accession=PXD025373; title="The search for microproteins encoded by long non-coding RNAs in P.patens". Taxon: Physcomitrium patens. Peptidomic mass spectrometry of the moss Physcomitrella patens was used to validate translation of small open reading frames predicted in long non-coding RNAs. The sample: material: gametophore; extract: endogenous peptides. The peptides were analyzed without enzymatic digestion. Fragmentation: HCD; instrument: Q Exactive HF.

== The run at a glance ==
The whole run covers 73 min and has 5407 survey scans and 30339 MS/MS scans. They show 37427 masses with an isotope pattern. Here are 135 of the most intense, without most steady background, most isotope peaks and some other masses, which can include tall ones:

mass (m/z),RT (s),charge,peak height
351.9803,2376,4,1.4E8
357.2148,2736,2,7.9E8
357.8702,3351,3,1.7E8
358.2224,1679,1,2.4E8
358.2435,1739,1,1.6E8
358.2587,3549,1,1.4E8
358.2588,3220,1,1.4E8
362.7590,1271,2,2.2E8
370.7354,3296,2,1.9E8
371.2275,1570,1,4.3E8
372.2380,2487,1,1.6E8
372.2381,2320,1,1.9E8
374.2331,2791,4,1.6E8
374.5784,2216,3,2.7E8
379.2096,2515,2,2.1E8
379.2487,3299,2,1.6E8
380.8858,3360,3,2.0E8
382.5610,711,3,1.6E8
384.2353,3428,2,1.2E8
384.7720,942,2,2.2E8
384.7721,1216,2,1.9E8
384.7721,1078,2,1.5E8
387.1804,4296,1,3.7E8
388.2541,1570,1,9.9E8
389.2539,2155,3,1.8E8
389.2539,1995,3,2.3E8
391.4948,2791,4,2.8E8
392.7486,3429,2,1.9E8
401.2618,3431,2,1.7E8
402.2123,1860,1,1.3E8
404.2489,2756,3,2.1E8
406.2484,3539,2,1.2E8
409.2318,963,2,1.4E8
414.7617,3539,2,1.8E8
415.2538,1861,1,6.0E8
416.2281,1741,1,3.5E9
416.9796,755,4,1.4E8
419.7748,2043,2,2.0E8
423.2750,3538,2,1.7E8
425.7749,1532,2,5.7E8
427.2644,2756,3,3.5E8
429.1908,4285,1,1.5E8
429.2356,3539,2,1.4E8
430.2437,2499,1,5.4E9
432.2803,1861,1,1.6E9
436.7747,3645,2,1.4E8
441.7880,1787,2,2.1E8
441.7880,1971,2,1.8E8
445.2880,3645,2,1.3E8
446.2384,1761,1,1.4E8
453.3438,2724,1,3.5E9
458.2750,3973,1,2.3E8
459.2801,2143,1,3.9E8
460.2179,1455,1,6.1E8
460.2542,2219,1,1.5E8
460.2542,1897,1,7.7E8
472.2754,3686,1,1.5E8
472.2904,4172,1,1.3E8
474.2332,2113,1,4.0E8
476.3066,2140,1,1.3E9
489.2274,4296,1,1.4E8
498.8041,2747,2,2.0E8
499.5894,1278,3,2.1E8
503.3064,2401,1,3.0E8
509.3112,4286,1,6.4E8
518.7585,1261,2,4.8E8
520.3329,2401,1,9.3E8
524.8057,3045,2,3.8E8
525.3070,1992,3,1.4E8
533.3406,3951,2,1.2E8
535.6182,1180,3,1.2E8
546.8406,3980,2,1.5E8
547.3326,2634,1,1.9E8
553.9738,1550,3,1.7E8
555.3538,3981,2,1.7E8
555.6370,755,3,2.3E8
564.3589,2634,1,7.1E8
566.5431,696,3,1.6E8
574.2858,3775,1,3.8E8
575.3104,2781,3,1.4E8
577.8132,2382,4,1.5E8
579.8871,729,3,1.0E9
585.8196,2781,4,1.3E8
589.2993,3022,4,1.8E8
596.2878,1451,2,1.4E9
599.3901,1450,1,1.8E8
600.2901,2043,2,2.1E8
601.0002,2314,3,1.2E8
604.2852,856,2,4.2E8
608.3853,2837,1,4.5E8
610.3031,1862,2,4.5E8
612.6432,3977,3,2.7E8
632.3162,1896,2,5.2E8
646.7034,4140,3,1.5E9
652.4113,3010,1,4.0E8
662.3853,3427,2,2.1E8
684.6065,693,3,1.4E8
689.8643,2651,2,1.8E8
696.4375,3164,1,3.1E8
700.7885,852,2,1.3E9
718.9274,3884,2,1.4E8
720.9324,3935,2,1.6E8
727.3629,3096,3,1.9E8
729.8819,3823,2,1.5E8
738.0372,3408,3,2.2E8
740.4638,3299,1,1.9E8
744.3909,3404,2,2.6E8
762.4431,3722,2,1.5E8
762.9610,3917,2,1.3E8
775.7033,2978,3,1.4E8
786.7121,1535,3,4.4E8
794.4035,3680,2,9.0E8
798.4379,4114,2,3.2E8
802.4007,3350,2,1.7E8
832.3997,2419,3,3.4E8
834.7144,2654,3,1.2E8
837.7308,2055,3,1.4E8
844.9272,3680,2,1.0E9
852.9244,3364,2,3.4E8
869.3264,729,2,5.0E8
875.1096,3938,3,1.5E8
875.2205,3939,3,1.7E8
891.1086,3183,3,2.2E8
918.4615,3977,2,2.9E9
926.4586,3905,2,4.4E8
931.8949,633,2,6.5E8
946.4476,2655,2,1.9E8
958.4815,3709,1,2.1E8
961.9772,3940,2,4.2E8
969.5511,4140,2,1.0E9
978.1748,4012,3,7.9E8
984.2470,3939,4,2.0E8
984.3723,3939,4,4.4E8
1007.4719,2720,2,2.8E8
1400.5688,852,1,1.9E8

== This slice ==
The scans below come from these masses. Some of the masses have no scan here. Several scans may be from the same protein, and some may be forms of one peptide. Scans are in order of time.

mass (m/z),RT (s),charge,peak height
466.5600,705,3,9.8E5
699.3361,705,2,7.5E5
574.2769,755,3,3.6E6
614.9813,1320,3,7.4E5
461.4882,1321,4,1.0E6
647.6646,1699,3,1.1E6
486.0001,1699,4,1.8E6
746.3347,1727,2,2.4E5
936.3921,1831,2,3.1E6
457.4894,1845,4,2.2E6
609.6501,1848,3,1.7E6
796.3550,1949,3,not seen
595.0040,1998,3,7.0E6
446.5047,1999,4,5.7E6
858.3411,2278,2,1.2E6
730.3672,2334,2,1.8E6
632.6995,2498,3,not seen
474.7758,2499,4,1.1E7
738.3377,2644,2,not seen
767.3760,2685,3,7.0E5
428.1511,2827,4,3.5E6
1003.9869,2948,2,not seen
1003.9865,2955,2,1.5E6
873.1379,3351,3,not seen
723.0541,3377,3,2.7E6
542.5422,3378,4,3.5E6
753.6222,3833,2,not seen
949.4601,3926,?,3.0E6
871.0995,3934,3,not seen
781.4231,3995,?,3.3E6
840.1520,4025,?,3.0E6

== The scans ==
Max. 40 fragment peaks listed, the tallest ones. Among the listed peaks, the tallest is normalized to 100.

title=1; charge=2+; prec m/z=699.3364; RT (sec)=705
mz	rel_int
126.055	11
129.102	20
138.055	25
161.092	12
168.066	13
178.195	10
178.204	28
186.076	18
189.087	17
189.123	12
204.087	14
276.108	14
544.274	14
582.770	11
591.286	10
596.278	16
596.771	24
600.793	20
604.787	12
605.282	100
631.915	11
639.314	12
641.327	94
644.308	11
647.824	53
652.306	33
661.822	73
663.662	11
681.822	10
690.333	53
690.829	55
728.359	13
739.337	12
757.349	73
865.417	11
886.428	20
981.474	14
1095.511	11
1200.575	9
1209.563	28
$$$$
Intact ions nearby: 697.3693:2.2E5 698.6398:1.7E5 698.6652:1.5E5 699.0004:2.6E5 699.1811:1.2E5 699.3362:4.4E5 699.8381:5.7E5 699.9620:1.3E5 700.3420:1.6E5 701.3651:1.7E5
Peaks accounted for: 189.123 is y2 +LG; 544.274 is y6; 641.327 is y7 +P; 728.359 is y8 +S; 865.417 is y9 +H; 189.087 is b2 +ST; 757.349 is b7; 1095.511 is b11; 1209.563 is b12 +N; 605.282 is b12²⁺; 661.822 is b13²⁺ +L; 652.306 is b6-H2O; 739.337 is b7-H2O; 596.278 is b12-H2O²⁺; 596.771 is b12-NH3²⁺; 161.092 is a2; 690.333 is parent-H2O²⁺; 690.829 is parent-NH3²⁺
Possible identities:
1. STSEKHSPPSGNLG 0.99

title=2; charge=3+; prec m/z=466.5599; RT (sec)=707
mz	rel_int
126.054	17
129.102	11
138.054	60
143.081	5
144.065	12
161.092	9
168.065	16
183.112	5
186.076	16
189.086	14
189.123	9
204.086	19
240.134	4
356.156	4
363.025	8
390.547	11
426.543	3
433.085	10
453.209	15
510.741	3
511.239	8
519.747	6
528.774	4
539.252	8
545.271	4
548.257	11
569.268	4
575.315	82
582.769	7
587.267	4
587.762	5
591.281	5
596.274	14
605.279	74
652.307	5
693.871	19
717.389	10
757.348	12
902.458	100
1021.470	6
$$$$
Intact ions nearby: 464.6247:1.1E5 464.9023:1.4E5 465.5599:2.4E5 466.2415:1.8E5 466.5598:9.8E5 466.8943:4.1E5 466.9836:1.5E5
Same neutral mass as scan 1, at another charge and at about the same time. The peaks in common include scan 1's b2, b7, b12²⁺ and y2.
Peaks accounted for: 189.123 is y2 +LG; 189.086 is b2 +ST; 757.348 is b7; 519.747 is b10²⁺ +PPS; 548.257 is b11²⁺ +G; 605.279 is b12²⁺ +N; 652.307 is b6-H2O; 510.741 is b10-H2O²⁺; 539.252 is b11-H2O²⁺; 596.274 is b12-H2O²⁺; 161.092 is a2; 356.156 is PSGN internal; 453.209 is PPSGN internal
Possible identities:
1. STSEKHSPPSGNLG 0.90

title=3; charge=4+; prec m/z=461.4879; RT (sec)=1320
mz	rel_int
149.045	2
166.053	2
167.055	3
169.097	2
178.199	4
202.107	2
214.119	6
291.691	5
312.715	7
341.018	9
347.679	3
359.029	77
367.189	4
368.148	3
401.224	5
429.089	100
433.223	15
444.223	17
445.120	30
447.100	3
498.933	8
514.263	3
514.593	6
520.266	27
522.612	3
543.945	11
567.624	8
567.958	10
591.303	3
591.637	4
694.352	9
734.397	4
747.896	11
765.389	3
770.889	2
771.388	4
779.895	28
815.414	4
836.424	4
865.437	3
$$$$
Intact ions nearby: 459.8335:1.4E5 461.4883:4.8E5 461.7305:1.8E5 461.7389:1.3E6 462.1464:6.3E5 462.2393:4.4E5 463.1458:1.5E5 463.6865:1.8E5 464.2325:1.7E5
Peaks accounted for: 166.053 is y1 +M[+15.9949]; 734.397 is y6; 865.437 is y7 +M; 433.223 is y7²⁺; 779.895 is y13²⁺; 520.266 is y13³⁺; 815.414 is y14²⁺ +A; 543.945 is y14³⁺; 567.624 is y15³⁺ +A; 591.303 is y16³⁺ +A; 214.119 is b3 +AAA; 401.224 is y7-CH4SO²⁺; 747.896 is y13-CH4SO²⁺; 770.889 is y13-H2O²⁺; 771.388 is y13-NH3²⁺; 694.352 is PERVPD internal; 567.958 is y15³⁺ 13C; 591.637 is y16³⁺ 13C
Possible identities:
1. AAAAPERVPDMGKRNLM[+15.9949] 0.85

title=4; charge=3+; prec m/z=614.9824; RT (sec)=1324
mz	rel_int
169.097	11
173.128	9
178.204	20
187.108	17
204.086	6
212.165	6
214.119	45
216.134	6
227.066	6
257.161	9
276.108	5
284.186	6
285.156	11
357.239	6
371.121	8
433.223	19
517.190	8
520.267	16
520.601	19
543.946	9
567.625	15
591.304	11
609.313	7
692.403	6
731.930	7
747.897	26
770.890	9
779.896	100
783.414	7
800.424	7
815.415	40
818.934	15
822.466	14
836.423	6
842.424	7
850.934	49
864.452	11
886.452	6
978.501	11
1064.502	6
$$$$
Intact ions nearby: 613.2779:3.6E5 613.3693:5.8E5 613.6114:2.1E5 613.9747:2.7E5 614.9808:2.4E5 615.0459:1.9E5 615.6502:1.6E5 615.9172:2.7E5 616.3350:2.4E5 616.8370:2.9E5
Same neutral mass as scan 3, at another charge and at about the same time. A modification may sit on another residue here, which would move the fragments between the two sites. Recurring here: scan 3's b3, y7²⁺, y13²⁺, y14²⁺, y14³⁺, y15³⁺ and y16³⁺.
Peaks accounted for: 433.223 is y7²⁺; 779.896 is y13²⁺; 815.415 is y14²⁺ +A; 543.946 is y14³⁺; 850.934 is y15²⁺ +A; 567.625 is y15³⁺; 886.452 is y16²⁺ +A; 591.304 is y16³⁺; 214.119 is b3 +AAA; 285.156 is b4 +A; 978.501 is b10; 747.897 is y13-CH4SO²⁺; 770.890 is y13-H2O²⁺; 783.414 is y14-CH4SO²⁺; 818.934 is y15-CH4SO²⁺; 842.424 is y15-NH3²⁺; 257.161 is a4; 609.313 is parent-NH3³⁺; 169.097 is AP internal
Possible identities:
1. AAAAPERVPDM[+15.9949]GKRNLM 0.70
2. AAAAPERVPDMGKRNLM[+15.9949] 0.15
The doubt is over which residue is modified.

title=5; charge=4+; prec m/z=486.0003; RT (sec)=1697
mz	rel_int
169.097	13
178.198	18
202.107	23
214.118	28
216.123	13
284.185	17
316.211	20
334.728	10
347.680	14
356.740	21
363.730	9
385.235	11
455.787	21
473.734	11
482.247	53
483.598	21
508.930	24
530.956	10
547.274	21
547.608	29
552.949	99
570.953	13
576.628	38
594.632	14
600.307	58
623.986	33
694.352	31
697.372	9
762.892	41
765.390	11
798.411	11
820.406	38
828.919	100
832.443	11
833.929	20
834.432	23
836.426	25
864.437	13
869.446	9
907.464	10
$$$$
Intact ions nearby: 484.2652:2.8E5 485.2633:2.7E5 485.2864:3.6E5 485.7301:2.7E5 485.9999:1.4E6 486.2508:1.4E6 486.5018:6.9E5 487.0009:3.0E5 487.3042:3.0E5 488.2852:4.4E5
Compared with scan 3, the neutral mass is about 98.05 Da heavier. The peaks in common include scan 3's b3. Moved by the same mass, divided by the ion's charge: scan 3's y6 to 832.443 (y7 here), y7²⁺ to 482.247 (y8²⁺ here), y13²⁺ to 828.919 (y14²⁺ here), y13³⁺ to 552.949 (y14³⁺ here), y14²⁺ to 864.437 (y15²⁺ here).
Peaks accounted for: 832.443 is y7; 482.247 is y8²⁺ +M; 828.919 is y14²⁺; 552.949 is y14³⁺; 864.437 is y15²⁺ +A; 576.628 is y15³⁺; 600.307 is y16³⁺ +A; 623.986 is y17³⁺ +A; 214.118 is b3 +AAA; 473.734 is y8-NH3²⁺; 820.406 is y14-NH3²⁺; 169.097 is AP internal; 694.352 is PERVPD internal
Possible identities:
1. AAAAPERVPDMGKRNLMN 0.90

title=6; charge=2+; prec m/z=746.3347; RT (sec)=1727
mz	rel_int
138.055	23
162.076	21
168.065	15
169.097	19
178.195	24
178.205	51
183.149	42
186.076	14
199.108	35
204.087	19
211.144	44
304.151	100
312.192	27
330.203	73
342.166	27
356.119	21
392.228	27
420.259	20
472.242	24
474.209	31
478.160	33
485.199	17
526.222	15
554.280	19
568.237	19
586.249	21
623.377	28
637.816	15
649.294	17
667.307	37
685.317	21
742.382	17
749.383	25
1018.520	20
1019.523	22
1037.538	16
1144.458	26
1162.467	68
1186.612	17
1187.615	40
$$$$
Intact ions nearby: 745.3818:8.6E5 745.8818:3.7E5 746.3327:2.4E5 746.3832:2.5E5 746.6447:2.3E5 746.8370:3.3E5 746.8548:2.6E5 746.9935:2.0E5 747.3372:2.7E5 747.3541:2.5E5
Peaks accounted for: 330.203 is y3 +PLT; 485.199 is b6; 586.249 is b7 +T; 685.317 is b8 +V; 1162.467 is b12; 312.192 is y3-H2O; 568.237 is b7-H2O; 667.307 is b8-H2O; 1144.458 is b12-H2O; 478.160 is SDM[+15.9949]Q internal
Possible identities:
1. SGGGPETVSDM[+15.9949]QPLT 0.90

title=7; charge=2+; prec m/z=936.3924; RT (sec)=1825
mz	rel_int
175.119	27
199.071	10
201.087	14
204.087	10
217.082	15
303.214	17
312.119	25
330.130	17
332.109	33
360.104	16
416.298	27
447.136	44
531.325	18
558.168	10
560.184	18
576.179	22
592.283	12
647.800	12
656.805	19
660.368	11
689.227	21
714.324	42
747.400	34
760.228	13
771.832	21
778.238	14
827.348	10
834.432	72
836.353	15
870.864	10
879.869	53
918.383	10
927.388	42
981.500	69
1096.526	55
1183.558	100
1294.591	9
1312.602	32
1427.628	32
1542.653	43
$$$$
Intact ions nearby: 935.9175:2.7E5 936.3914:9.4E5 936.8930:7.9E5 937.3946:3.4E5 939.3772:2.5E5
Peaks accounted for: 175.119 is y1 +R; 303.214 is y2 +K; 416.298 is y3 +I; 531.325 is y4 +D; 660.368 is y5 +E; 747.400 is y6 +S; 834.432 is y7 +S; 981.500 is y8 +F; 1096.526 is y9 +D; 1183.558 is y10 +S; 592.283 is y10²⁺; 1312.602 is y11 +E; 656.805 is y11²⁺; 1427.628 is y12 +D; 714.324 is y12²⁺; 1542.653 is y13 +D; 771.832 is y13²⁺; 836.353 is y14²⁺ +E; 879.869 is y15²⁺ +S; 201.087 is b2 +[+42.0106]-AS; 330.130 is b3 +E; 560.184 is b5 +DD; 689.227 is b6 +E; 1294.591 is y11-H2O; 647.800 is y11-H2O²⁺; 827.348 is y14-H2O²⁺; 870.864 is y15-H2O²⁺; 312.119 is b3-H2O; 927.388 is parent-H2O²⁺; 199.071 is SE-H2O internal; 217.082 is SE internal; 332.109 is SED internal; 360.104 is EDD internal; 447.136 is SEDD internal
Possible identities:
1. [+42.0106]-ASEDDESDFSSEDIKR 0.99

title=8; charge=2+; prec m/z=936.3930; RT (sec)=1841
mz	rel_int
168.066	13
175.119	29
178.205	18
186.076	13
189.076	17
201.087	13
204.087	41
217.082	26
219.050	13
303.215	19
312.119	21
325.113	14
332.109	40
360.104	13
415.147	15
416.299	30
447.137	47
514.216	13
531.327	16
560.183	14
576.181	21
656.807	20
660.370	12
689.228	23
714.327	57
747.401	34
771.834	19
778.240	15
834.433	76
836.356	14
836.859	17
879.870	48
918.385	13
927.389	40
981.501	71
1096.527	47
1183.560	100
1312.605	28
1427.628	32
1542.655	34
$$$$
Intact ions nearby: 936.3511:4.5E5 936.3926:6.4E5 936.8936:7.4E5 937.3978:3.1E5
Same precursor as scan 7 and at about the same time. The peaks in common include that scan's y11, y11²⁺, y12, y12²⁺, y13, y13²⁺, y14²⁺ and y15²⁺.
Peaks accounted for: 175.119 is y1 +R; 303.215 is y2 +K; 416.299 is y3 +I; 531.327 is y4 +D; 660.370 is y5 +E; 747.401 is y6 +S; 834.433 is y7 +S; 981.501 is y8 +F; 1096.527 is y9 +D; 1183.560 is y10 +S; 1312.605 is y11 +E; 656.807 is y11²⁺; 1427.628 is y12 +D; 714.327 is y12²⁺; 1542.655 is y13 +D; 771.834 is y13²⁺; 836.356 is y14²⁺ +E; 879.870 is y15²⁺ +S; 201.087 is b2 +[+42.0106]-AS; 560.183 is b5 +EDD; 689.228 is b6 +E; 312.119 is b3-H2O; 927.389 is parent-H2O²⁺; 217.082 is SE internal; 332.109 is SED internal; 360.104 is EDD internal; 447.137 is SEDD internal; 836.859 is y14²⁺ 13C
Possible identities:
1. [+42.0106]-ASEDDESDFSSEDIKR 0.99

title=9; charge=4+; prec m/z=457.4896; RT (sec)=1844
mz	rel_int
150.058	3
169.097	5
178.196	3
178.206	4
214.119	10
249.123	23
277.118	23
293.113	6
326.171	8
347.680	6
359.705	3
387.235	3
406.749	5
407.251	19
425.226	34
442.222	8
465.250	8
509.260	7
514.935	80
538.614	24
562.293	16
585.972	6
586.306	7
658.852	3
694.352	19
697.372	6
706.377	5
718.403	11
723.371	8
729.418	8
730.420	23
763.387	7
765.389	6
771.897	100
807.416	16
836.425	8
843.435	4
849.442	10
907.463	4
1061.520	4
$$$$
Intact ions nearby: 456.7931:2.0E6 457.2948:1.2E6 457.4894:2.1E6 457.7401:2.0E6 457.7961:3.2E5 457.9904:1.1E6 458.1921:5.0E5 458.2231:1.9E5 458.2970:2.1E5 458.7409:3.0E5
Relative to scan 3, this peptide measures about 15.99 Da lighter. Recurring here: scan 3's b3. Moved by the same mass, divided by the ion's charge: scan 3's y1 to 150.058, y6 to 718.403, y7 to 849.442, y7²⁺ to 425.226, y13²⁺ to 771.897.
Peaks accounted for: 150.058 is y1 +M; 718.403 is y6; 359.705 is y6²⁺; 849.442 is y7 +M; 425.226 is y7²⁺; 1061.520 is y9 +PD; 658.852 is y11²⁺ +RV; 723.371 is y12²⁺ +E; 771.897 is y13²⁺ +P; 514.935 is y13³⁺; 807.416 is y14²⁺ +A; 538.614 is y14³⁺; 562.293 is y15³⁺ +A; 585.972 is y16³⁺ +A; 214.119 is b3 +AAA; 763.387 is y13-NH3²⁺; 169.097 is AP internal; 694.352 is PERVPD internal; 586.306 is y16³⁺ 13C
Possible identities:
1. AAAAPERVPDMGKRNLM 0.99

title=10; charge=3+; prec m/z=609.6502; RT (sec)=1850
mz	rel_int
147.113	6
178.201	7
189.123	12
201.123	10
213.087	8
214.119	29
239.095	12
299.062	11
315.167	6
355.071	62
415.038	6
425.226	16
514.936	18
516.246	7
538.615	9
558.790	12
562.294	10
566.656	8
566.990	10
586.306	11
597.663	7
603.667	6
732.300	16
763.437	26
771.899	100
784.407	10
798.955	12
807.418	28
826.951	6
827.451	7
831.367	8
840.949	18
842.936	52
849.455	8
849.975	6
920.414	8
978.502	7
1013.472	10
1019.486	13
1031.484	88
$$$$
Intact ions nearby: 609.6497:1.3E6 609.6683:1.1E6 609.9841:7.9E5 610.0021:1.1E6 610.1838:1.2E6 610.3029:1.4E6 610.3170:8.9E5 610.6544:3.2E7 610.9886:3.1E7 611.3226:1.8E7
Same neutral mass as scan 9, in a different charge state and at about the same time. Shared peaks include scan 9's b3, y7²⁺, y13²⁺, y14²⁺, y14³⁺ and y15³⁺.
Peaks accounted for: 425.226 is y7²⁺; 771.899 is y13²⁺; 807.418 is y14²⁺ +A; 538.615 is y14³⁺; 842.936 is y15²⁺ +A; 562.294 is y15³⁺; 214.119 is b3 +AAA; 978.502 is b10
Possible identities:
1. AAAAPERVPDMGKRNLM 0.90

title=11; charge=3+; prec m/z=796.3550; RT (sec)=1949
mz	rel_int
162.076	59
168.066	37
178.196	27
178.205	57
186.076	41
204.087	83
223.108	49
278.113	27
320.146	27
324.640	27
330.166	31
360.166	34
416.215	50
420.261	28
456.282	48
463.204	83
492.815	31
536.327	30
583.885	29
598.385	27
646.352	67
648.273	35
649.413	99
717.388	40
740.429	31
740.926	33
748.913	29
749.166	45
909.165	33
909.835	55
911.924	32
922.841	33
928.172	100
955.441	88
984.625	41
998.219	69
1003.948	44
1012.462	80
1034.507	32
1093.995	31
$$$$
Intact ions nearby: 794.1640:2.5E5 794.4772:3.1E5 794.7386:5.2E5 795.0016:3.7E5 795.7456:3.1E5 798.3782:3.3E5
Peaks accounted for: 223.108 is y2 +FG; 360.166 is y3 +H; 911.924 is y16²⁺; 955.441 is y17²⁺ +S; 1012.462 is y18²⁺ +N; 1093.995 is y19²⁺ +Y; 1003.948 is y18-NH3²⁺
Possible identities:
1. [+42.0106]-ASYNSNQDAAAKQYEDTKHFG 0.90

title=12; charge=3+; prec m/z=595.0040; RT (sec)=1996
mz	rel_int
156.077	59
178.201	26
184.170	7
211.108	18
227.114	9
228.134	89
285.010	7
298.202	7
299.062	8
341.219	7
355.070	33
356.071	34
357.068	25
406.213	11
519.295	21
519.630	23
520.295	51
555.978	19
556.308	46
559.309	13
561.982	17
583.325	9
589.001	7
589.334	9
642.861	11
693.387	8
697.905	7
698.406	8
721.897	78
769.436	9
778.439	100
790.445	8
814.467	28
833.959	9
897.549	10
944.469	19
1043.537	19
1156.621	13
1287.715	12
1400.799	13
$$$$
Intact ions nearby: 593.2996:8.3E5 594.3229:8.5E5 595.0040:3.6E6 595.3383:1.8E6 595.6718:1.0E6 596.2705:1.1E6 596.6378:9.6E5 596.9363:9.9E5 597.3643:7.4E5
Peaks accounted for: 156.077 is y1 +H; 227.114 is y2 +A; 944.469 is y9; 1043.537 is y10 +V; 1156.621 is y11 +I; 642.861 is y12²⁺ +K; 693.387 is y13²⁺ +T; 721.897 is y14²⁺ +G; 778.439 is y15²⁺ +I; 519.295 is y15³⁺; 561.982 is y16³⁺ +Q; 228.134 is b2 +VQ; 341.219 is b3 +I; 814.467 is b16²⁺; 769.436 is y15-H2O²⁺; 833.959 is y16-NH3²⁺; 211.108 is b2-NH3; 589.001 is parent-H2O³⁺; 589.334 is parent-NH3³⁺; 519.630 is y15³⁺ 13C
Possible identities:
1. VQIGTKIVGVGRNYAAH 0.99

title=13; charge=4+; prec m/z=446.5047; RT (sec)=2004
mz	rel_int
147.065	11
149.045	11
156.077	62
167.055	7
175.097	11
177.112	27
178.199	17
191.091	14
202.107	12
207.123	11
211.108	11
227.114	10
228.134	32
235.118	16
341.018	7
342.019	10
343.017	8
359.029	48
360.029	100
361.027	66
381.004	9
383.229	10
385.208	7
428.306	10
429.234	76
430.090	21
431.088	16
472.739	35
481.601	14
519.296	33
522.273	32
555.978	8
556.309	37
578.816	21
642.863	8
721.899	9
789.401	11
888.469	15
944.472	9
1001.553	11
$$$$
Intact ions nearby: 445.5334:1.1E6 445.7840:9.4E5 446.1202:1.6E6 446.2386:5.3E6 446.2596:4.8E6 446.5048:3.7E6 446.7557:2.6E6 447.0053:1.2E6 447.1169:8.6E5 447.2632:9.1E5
Same neutral mass as scan 12, in a different charge state and at about the same time. Shared peaks include scan 12's b2, y1, y2, y9, y12²⁺, y14²⁺ and y15³⁺.
Peaks accounted for: 156.077 is y1 +H; 227.114 is y2 +A; 944.472 is y9; 472.739 is y9²⁺; 522.273 is y10²⁺ +V; 578.816 is y11²⁺ +I; 642.863 is y12²⁺ +K; 721.899 is y14²⁺ +GT; 481.601 is y14³⁺; 519.296 is y15³⁺ +I; 228.134 is b2 +VQ; 211.108 is b2-NH3
Possible identities:
1. VQIGTKIVGVGRNYAAH 0.99

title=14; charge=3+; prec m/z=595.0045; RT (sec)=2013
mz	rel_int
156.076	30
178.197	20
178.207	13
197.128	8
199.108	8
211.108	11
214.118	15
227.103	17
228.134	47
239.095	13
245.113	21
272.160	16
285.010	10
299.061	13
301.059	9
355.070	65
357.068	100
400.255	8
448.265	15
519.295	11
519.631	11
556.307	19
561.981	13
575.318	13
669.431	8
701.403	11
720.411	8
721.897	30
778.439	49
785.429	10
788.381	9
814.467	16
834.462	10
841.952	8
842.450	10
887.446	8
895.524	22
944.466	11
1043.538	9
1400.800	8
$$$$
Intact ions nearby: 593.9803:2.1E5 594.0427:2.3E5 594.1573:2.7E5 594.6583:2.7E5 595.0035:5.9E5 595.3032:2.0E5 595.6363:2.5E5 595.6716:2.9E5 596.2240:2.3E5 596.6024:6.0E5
The same precursor as scan 12 and at about the same time. Shared peaks include that scan's b16²⁺, y1, y9, y10, y14²⁺, y15²⁺, y15³⁺ and y16³⁺.
Peaks accounted for: 156.076 is y1 +H; 788.381 is y7; 887.446 is y8 +V; 944.466 is y9 +G; 1043.538 is y10 +V; 721.897 is y14²⁺; 778.439 is y15²⁺ +I; 519.295 is y15³⁺; 561.981 is y16³⁺ +Q; 228.134 is b2 +VQ; 814.467 is b16²⁺; 211.108 is b2-NH3; 214.118 is GVG internal; 272.160 is IGT internal; 400.255 is IGTK internal; 519.631 is y15³⁺ 13C
Possible identities:
1. VQIGTKIVGVGRNYAAH 0.90

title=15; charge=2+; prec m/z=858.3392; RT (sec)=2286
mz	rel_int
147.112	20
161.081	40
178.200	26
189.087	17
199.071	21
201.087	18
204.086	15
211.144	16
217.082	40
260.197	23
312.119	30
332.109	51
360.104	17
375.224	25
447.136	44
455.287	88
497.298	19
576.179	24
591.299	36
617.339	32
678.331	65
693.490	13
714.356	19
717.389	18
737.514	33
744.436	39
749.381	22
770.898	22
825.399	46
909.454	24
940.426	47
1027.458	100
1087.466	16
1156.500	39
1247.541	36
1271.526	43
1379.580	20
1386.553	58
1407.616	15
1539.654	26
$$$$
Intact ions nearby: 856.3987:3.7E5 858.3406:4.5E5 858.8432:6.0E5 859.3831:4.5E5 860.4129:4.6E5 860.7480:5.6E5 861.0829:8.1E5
Compared with scan 7, the neutral mass is about 156.11 Da lighter. The peaks in common include that scan's b2. Moved by the same mass: that scan's y2 to 147.112 (y1 here), y3 to 260.197 (y2 here), y4 to 375.224 (y3 here), y6 to 591.299 (y5 here), y7 to 678.331 (y6 here).
Peaks accounted for: 147.112 is y1 +K; 260.197 is y2 +I; 375.224 is y3 +D; 591.299 is y5 +SE; 678.331 is y6 +S; 825.399 is y7 +F; 940.426 is y8 +D; 1027.458 is y9 +S; 1156.500 is y10 +E; 1271.526 is y11 +D; 1386.553 is y12 +D; 201.087 is b2 +[+42.0106]-AS; 312.119 is b3-H2O; 189.087 is SE-CO internal; 199.071 is SE-H2O internal; 217.082 is SE internal; 332.109 is SED internal; 360.104 is EDD internal; 447.136 is SEDD internal
Possible identities:
1. [+42.0106]-ASEDDESDFSSEDIK 0.99

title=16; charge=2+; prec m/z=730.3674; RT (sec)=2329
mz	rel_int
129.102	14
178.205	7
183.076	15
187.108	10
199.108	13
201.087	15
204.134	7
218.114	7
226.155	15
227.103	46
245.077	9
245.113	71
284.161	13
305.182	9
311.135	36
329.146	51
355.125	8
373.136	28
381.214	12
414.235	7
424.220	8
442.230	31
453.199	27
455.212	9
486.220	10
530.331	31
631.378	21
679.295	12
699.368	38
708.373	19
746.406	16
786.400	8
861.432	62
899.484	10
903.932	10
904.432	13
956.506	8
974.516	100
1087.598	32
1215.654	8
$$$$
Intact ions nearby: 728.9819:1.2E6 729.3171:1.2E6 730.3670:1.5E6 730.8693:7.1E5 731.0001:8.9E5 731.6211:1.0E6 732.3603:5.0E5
Peaks accounted for: 861.432 is y8; 974.516 is y9 +L; 1087.598 is y10 +L; 1215.654 is y11 +Q; 245.077 is b2 +DE; 373.136 is b3 +Q; 486.220 is b4 +L; 956.506 is y9-H2O; 355.125 is b3-H2O
Possible identities:
1. DEQLLANSSQLLE 0.75

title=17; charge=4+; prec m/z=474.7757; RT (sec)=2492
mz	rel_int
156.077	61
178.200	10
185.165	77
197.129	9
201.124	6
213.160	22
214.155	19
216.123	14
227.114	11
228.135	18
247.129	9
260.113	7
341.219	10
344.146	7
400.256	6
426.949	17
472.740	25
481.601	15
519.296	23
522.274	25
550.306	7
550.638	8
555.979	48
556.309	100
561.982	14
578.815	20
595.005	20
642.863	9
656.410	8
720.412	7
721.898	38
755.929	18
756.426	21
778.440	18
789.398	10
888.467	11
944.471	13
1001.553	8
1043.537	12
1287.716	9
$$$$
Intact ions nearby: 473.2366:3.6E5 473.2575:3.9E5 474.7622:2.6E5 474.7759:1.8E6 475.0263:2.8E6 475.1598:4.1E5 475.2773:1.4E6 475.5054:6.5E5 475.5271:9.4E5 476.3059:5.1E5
Against scan 14, this peptide measures about 113.08 Da heavier. Shared peaks include scan 14's y1, y9, y10, y14²⁺, y15²⁺, y15³⁺ and y16³⁺. Moved by the same mass: scan 14's b2 to 341.219 (b3 here).
Peaks accounted for: 156.077 is y1 +H; 227.114 is y2 +A; 944.471 is y9; 472.740 is y9²⁺; 1043.537 is y10 +V; 522.274 is y10²⁺; 578.815 is y11²⁺ +I; 642.863 is y12²⁺ +K; 721.898 is y14²⁺ +GT; 481.601 is y14³⁺; 778.440 is y15²⁺ +I; 519.296 is y15³⁺; 561.982 is y16³⁺ +Q; 595.005 is y17³⁺ +V; 213.160 is b2 +LV; 341.219 is b3 +Q; 185.165 is a2; 228.135 is VQ internal; 400.256 is IGTK internal
Possible identities:
1. LVQIGTKIVGVGRNYAAH 0.99

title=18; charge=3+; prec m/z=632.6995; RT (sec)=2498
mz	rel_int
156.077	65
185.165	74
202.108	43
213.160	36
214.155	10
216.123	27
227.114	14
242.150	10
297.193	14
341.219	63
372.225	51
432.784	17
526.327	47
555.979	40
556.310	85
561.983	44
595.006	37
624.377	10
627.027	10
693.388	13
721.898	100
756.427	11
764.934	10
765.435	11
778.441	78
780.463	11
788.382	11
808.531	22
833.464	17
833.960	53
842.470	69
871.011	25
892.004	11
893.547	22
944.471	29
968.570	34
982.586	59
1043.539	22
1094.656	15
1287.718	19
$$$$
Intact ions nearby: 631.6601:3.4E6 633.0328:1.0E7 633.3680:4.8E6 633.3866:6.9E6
The same neutral mass as scan 17, at another charge and at about the same time. Shared peaks include that scan's y1, y2, y9, y10, y14²⁺, y15²⁺, y16³⁺ and y17³⁺.
Peaks accounted for: 156.077 is y1 +H; 227.114 is y2 +A; 788.382 is y7; 944.471 is y9 +GV; 1043.539 is y10 +V; 693.388 is y13²⁺ +TKI; 721.898 is y14²⁺ +G; 778.441 is y15²⁺ +I; 842.470 is y16²⁺ +Q; 561.983 is y16³⁺; 892.004 is y17²⁺ +V; 595.006 is y17³⁺; 213.160 is b2 +LV; 341.219 is b3 +Q; 871.011 is b17²⁺; 833.464 is y16-H2O²⁺; 833.960 is y16-NH3²⁺; 185.165 is a2; 627.027 is parent-NH3³⁺; 214.155 is QI-CO internal; 242.150 is QI internal
Possible identities:
1. LVQIGTKIVGVGRNYAAH 0.99

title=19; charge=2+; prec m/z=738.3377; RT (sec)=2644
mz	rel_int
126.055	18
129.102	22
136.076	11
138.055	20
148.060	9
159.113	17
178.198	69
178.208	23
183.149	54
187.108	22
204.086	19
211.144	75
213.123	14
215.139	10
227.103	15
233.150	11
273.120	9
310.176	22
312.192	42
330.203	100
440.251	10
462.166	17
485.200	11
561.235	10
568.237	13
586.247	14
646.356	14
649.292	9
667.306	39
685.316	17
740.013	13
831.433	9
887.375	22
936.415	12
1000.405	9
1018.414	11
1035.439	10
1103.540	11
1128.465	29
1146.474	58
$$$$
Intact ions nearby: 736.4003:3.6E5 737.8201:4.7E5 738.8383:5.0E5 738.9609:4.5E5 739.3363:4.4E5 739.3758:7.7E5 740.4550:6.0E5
Relative to scan 6, the neutral mass is about 15.99 Da lighter. Recurring here: scan 6's b6, b7, b8 and y3. Moved by the same mass: scan 6's b12 to 1146.474.
Peaks accounted for: 233.150 is y2 +LT; 330.203 is y3 +P; 485.200 is b6; 586.247 is b7 +T; 685.316 is b8 +V; 887.375 is b10 +SD; 1018.414 is b11 +M; 1146.474 is b12 +Q; 215.139 is y2-H2O; 312.192 is y3-H2O; 440.251 is y4-H2O; 568.237 is b7-H2O; 667.306 is b8-H2O; 1000.405 is b11-H2O; 1128.465 is b12-H2O; 159.113 is VS-CO internal; 183.149 is PL-CO internal; 187.108 is VS internal; 211.144 is PL internal; 227.103 is PE internal; 462.166 is SDMQ internal
Possible identities:
1. SGGGPETVSDMQPLT 0.99

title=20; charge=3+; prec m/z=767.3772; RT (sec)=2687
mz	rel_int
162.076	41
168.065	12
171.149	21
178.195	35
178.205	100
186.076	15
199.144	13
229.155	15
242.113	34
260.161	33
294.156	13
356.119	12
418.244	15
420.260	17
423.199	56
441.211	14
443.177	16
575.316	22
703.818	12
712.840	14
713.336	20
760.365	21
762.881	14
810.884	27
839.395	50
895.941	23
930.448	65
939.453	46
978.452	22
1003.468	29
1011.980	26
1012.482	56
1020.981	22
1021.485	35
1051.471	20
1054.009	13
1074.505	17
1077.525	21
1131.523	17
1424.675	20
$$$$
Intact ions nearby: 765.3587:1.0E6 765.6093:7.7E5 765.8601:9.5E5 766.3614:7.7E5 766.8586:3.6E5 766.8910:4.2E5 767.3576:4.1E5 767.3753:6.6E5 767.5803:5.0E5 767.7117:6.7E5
Peaks accounted for: 260.161 is y2 +IQ; 294.156 is b3 +GVH; 423.199 is b4 +E; 703.818 is b14²⁺; 760.365 is b15²⁺ +I; 810.884 is b16²⁺ +T; 839.395 is b17²⁺ +G; 895.941 is b18²⁺ +I; 939.453 is b19²⁺ +S; 1020.981 is b20²⁺ +Y; 1077.525 is b21²⁺ +I; 930.448 is b19-H2O²⁺; 1011.980 is b20-H2O²⁺; 1012.482 is b20-H2O²⁺ 13C; 1021.485 is b20²⁺ 13C
Possible identities:
1. GVHEPPSSGDRATDITGISYIQ 0.90

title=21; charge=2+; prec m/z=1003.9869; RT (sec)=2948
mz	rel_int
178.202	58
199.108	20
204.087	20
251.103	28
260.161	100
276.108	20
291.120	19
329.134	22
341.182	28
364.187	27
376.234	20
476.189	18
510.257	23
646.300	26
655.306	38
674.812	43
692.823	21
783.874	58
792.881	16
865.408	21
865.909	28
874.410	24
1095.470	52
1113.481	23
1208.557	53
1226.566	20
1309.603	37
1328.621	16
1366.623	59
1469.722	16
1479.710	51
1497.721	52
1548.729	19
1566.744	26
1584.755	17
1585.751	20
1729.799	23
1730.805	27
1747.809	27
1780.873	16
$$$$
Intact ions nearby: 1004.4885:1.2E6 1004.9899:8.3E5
Compared with scan 20, this peptide measures about 293.15 Da lighter. The peaks in common include scan 20's y2. Moved by the same mass, divided by the ion's charge: scan 20's b17²⁺ to 692.823 (b14²⁺ here), b19²⁺ to 792.881 (b16²⁺ here), b20²⁺ to 874.410 (b17²⁺ here).
Peaks accounted for: 260.161 is y2 +IQ; 510.257 is y4 +SY; 1780.873 is y17; 1113.481 is b11; 1226.566 is b12 +I; 692.823 is b14²⁺ +TG; 1497.721 is b15 +I; 1584.755 is b16 +S; 792.881 is b16²⁺; 1747.809 is b17 +Y; 874.410 is b17²⁺; 1095.470 is b11-H2O; 1208.557 is b12-H2O; 1309.603 is b13-H2O; 655.306 is b13-H2O²⁺; 1366.623 is b14-H2O; 1479.710 is b15-H2O; 1566.744 is b16-H2O; 783.874 is b16-H2O²⁺; 1729.799 is b17-H2O; 865.408 is b17-H2O²⁺; 199.108 is a2; 1469.722 is a15; 251.103 is SY internal; 364.187 is ISY internal; 865.909 is b17-H2O²⁺ 13C; 1585.751 is b16 13C; 1730.805 is b17-H2O 13C
Possible identities:
1. EPPSSGDRATDITGISYIQ 0.90

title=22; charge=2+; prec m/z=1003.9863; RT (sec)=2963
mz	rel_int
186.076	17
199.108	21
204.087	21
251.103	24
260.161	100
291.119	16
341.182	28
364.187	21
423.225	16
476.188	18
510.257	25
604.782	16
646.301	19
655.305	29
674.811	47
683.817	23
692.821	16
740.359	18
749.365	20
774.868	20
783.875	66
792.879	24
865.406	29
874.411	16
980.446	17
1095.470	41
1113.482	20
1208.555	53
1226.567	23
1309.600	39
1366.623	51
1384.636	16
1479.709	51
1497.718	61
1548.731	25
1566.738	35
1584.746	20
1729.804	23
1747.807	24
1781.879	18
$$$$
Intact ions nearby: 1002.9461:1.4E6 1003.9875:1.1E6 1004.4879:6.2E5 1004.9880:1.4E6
The same precursor as scan 21 and at about the same time. Recurring here: that scan's b14²⁺, b15, b16, b16²⁺, b17, b17²⁺, y2 and y4.
Peaks accounted for: 260.161 is y2 +IQ; 423.225 is y3 +Y; 510.257 is y4 +S; 1113.482 is b11; 1226.567 is b12 +I; 1384.636 is b14 +TG; 692.821 is b14²⁺; 1497.718 is b15 +I; 749.365 is b15²⁺; 1584.746 is b16 +S; 792.879 is b16²⁺; 1747.807 is b17 +Y; 874.411 is b17²⁺; 980.446 is b10-H2O; 1095.470 is b11-H2O; 1208.555 is b12-H2O; 604.782 is b12-H2O²⁺; 1309.600 is b13-H2O; 655.305 is b13-H2O²⁺; 1366.623 is b14-H2O; 683.817 is b14-H2O²⁺; 1479.709 is b15-H2O; 740.359 is b15-H2O²⁺; 1566.738 is b16-H2O; 783.875 is b16-H2O²⁺; 1729.804 is b17-H2O; 865.406 is b17-H2O²⁺; 199.108 is a2; 251.103 is SY internal; 364.187 is ISY internal
Possible identities:
1. EPPSSGDRATDITGISYIQ 0.90

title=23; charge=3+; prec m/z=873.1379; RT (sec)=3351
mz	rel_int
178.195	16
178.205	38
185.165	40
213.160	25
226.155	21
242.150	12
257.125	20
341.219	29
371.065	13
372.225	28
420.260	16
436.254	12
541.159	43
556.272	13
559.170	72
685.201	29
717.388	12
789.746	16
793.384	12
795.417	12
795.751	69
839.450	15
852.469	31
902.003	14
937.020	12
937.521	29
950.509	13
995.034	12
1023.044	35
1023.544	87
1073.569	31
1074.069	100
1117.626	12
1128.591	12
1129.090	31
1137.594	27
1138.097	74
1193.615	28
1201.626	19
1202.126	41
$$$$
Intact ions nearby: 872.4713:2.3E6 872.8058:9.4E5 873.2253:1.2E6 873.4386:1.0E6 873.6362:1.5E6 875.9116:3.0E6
Peaks accounted for: nothing assigned
Possible identities: no peptide assigned

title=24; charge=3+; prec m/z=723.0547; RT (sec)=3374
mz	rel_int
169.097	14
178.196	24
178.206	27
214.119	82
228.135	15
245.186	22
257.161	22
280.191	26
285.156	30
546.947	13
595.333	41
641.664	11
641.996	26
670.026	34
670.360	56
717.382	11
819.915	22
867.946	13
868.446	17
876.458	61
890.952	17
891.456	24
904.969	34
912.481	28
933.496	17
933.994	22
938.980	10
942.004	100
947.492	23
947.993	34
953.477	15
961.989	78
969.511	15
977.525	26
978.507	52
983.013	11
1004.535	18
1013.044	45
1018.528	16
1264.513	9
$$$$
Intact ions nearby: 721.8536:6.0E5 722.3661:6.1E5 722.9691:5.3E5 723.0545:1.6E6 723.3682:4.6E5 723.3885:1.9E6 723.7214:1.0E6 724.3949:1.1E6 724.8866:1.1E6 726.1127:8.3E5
Against scan 5, this peptide measures about 226.17 Da heavier. Shared peaks include scan 5's b3. Shifted by that mass, divided by the ion's charge: scan 5's y8²⁺ to 595.333 (y10²⁺ here), y14²⁺ to 942.004 (y16²⁺ here), y15²⁺ to 977.525 (y17²⁺ here).
Peaks accounted for: 245.186 is y2 +LL; 595.333 is y10²⁺; 942.004 is y16²⁺; 977.525 is y17²⁺ +A; 1013.044 is y18²⁺ +A; 214.119 is b3 +AAA; 285.156 is b4 +A; 978.507 is b10; 904.969 is b17²⁺; 961.989 is b18²⁺ +N; 1018.528 is b19²⁺ +L; 933.496 is y16-NH3²⁺; 1004.535 is y18-NH3²⁺; 953.477 is b18-NH3²⁺; 257.161 is a4; 717.382 is parent-NH3³⁺; 169.097 is AP internal; 228.135 is NL internal; 933.994 is y16-NH3²⁺ 13C
Possible identities:
1. AAAAPERVPDMGKRNLMNLL 0.90

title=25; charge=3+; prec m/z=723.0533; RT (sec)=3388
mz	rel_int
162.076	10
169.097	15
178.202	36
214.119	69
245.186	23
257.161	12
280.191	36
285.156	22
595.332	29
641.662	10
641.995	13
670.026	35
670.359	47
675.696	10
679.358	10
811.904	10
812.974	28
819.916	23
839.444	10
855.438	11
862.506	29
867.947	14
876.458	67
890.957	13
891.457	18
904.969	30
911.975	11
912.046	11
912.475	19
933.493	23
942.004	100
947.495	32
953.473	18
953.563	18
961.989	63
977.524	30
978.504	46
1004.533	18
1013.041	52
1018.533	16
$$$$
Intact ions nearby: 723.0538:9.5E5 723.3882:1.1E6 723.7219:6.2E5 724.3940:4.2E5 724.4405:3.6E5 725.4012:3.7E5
The same precursor as scan 24 and at about the same time. The peaks in common include that scan's b17²⁺, b18²⁺, b19²⁺, y2, y10²⁺, y16²⁺, y17²⁺ and y18²⁺.
Peaks accounted for: 245.186 is y2 +LL; 595.332 is y10²⁺; 942.004 is y16²⁺; 977.524 is y17²⁺ +A; 1013.041 is y18²⁺ +A; 675.696 is y18³⁺; 214.119 is b3 +AAA; 285.156 is b4 +A; 978.504 is b10; 839.444 is b16²⁺; 904.969 is b17²⁺ +M; 961.989 is b18²⁺ +N; 1018.533 is b19²⁺ +L; 933.493 is y16-NH3²⁺; 1004.533 is y18-NH3²⁺; 953.473 is b18-NH3²⁺; 257.161 is a4; 169.097 is AP internal
Possible identities:
1. AAAAPERVPDMGKRNLMNLL 0.90

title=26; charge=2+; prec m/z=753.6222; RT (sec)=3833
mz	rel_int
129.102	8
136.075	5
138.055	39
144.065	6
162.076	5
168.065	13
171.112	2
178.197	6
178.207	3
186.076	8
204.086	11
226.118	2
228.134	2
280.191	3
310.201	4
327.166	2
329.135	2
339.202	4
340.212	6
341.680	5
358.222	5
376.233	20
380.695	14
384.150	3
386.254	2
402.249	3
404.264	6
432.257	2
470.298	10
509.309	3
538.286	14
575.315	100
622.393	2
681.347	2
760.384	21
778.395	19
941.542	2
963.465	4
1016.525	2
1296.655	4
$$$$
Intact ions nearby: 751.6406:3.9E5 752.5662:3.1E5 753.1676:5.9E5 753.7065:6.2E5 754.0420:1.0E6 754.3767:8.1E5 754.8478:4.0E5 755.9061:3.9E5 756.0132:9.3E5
Peaks accounted for: nothing assigned
Possible identities: unknown

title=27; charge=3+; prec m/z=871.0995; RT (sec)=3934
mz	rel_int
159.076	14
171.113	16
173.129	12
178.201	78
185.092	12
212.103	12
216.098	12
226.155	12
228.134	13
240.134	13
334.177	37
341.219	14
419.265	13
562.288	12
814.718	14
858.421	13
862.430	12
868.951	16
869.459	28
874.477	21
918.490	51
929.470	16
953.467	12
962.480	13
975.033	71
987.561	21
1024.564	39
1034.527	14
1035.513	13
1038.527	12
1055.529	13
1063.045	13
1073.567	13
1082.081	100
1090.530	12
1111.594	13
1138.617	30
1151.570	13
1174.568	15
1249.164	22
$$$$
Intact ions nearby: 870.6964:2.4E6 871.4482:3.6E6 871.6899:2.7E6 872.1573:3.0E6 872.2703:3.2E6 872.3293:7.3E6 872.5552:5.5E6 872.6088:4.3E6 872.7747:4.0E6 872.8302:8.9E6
Peaks accounted for: nothing assigned
Possible identities: not identified

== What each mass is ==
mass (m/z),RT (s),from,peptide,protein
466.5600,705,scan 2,STSEKHSPPSGNLG,Uncharacterized protein (A0A7I4C5B4)
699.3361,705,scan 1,STSEKHSPPSGNLG,Uncharacterized protein (A0A7I4C5B4)
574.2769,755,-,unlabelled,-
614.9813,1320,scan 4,AAAAPERVPDM[+15.9949]GKRNLM (site uncertain),plastoquinol--plastocyanin reductase (A0A2K1KX88)
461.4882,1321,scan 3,AAAAPERVPDMGKRNLM[+15.9949],plastoquinol--plastocyanin reductase (A0A2K1KX88)
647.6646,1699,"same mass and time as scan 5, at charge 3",AAAAPERVPDMGKRNLMN,plastoquinol--plastocyanin reductase (A0A2K1KX88)
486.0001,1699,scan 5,AAAAPERVPDMGKRNLMN,plastoquinol--plastocyanin reductase (A0A2K1KX88)
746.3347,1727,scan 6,SGGGPETVSDM[+15.9949]QPLT,Uncharacterized protein (A0A7I4C5B4)
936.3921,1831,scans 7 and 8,[+42.0106]-ASEDDESDFSSEDIKR,Uncharacterized protein (A0A7I4C5B4)
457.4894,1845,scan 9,AAAAPERVPDMGKRNLM,plastoquinol--plastocyanin reductase (A0A2K1KX88)
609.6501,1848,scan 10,AAAAPERVPDMGKRNLM,plastoquinol--plastocyanin reductase (A0A2K1KX88)
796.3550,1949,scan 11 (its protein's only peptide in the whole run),[+42.0106]-ASYNSNQDAAAKQYEDTKHFG,Uncharacterized protein (A0A2K1KTE6) (rests on one peptide)
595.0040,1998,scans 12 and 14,VQIGTKIVGVGRNYAAH,Fumarylacetoacetase-like C-terminal domain-containing protein (A0A2K1K4N3)
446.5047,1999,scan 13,VQIGTKIVGVGRNYAAH,Fumarylacetoacetase-like C-terminal domain-containing protein (A0A2K1K4N3)
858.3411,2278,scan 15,[+42.0106]-ASEDDESDFSSEDIK,Uncharacterized protein (A0A7I4C5B4)
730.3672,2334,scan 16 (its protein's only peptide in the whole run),DEQLLANSSQLLE (uncertain),"Smr domain-containing protein (A0A2K1J7X3), if the peptide is right (rests on one peptide)"
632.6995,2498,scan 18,LVQIGTKIVGVGRNYAAH,Fumarylacetoacetase-like C-terminal domain-containing protein (A0A2K1K4N3)
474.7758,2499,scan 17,LVQIGTKIVGVGRNYAAH,Fumarylacetoacetase-like C-terminal domain-containing protein (A0A2K1K4N3)
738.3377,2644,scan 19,SGGGPETVSDMQPLT,Uncharacterized protein (A0A7I4C5B4)
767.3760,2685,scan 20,GVHEPPSSGDRATDITGISYIQ,Uncharacterized protein (A0A7I4C5B4)
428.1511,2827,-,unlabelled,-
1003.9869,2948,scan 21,EPPSSGDRATDITGISYIQ,Uncharacterized protein (A0A7I4C5B4)
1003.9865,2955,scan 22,EPPSSGDRATDITGISYIQ,Uncharacterized protein (A0A7I4C5B4)
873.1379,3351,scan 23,unlabelled,-
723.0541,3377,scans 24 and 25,AAAAPERVPDMGKRNLMNLL,plastoquinol--plastocyanin reductase (A0A2K1KX88)
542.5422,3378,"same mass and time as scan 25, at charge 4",AAAAPERVPDMGKRNLMNLL,plastoquinol--plastocyanin reductase (A0A2K1KX88)
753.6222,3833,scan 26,unlabelled,-
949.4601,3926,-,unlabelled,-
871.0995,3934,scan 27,unlabelled,-
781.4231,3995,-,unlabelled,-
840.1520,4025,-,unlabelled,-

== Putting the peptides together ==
- Scans 1, 2, 6, 7, 8, 15, 19, 20, 21 and 22: 6 peptides of Uncharacterized protein (LOC112273403, A0A7I4C5B4). These scans cover residues 2-17, 53-81 and 124-145 of its 160 residues.
- Scans 3, 4, 5, 9, 10, 24 and 25: 3 peptides of plastoquinol--plastocyanin reductase (PHYPA_005397, A0A2K1KX88). These scans cover residues 56-75 of its 232 residues.
- Scans 12, 13, 14, 17 and 18: 2 peptides of Fumarylacetoacetase-like C-terminal domain-containing protein (LOC112287135, A0A2K1K4N3). These scans cover residues 9-26 of its 223 residues.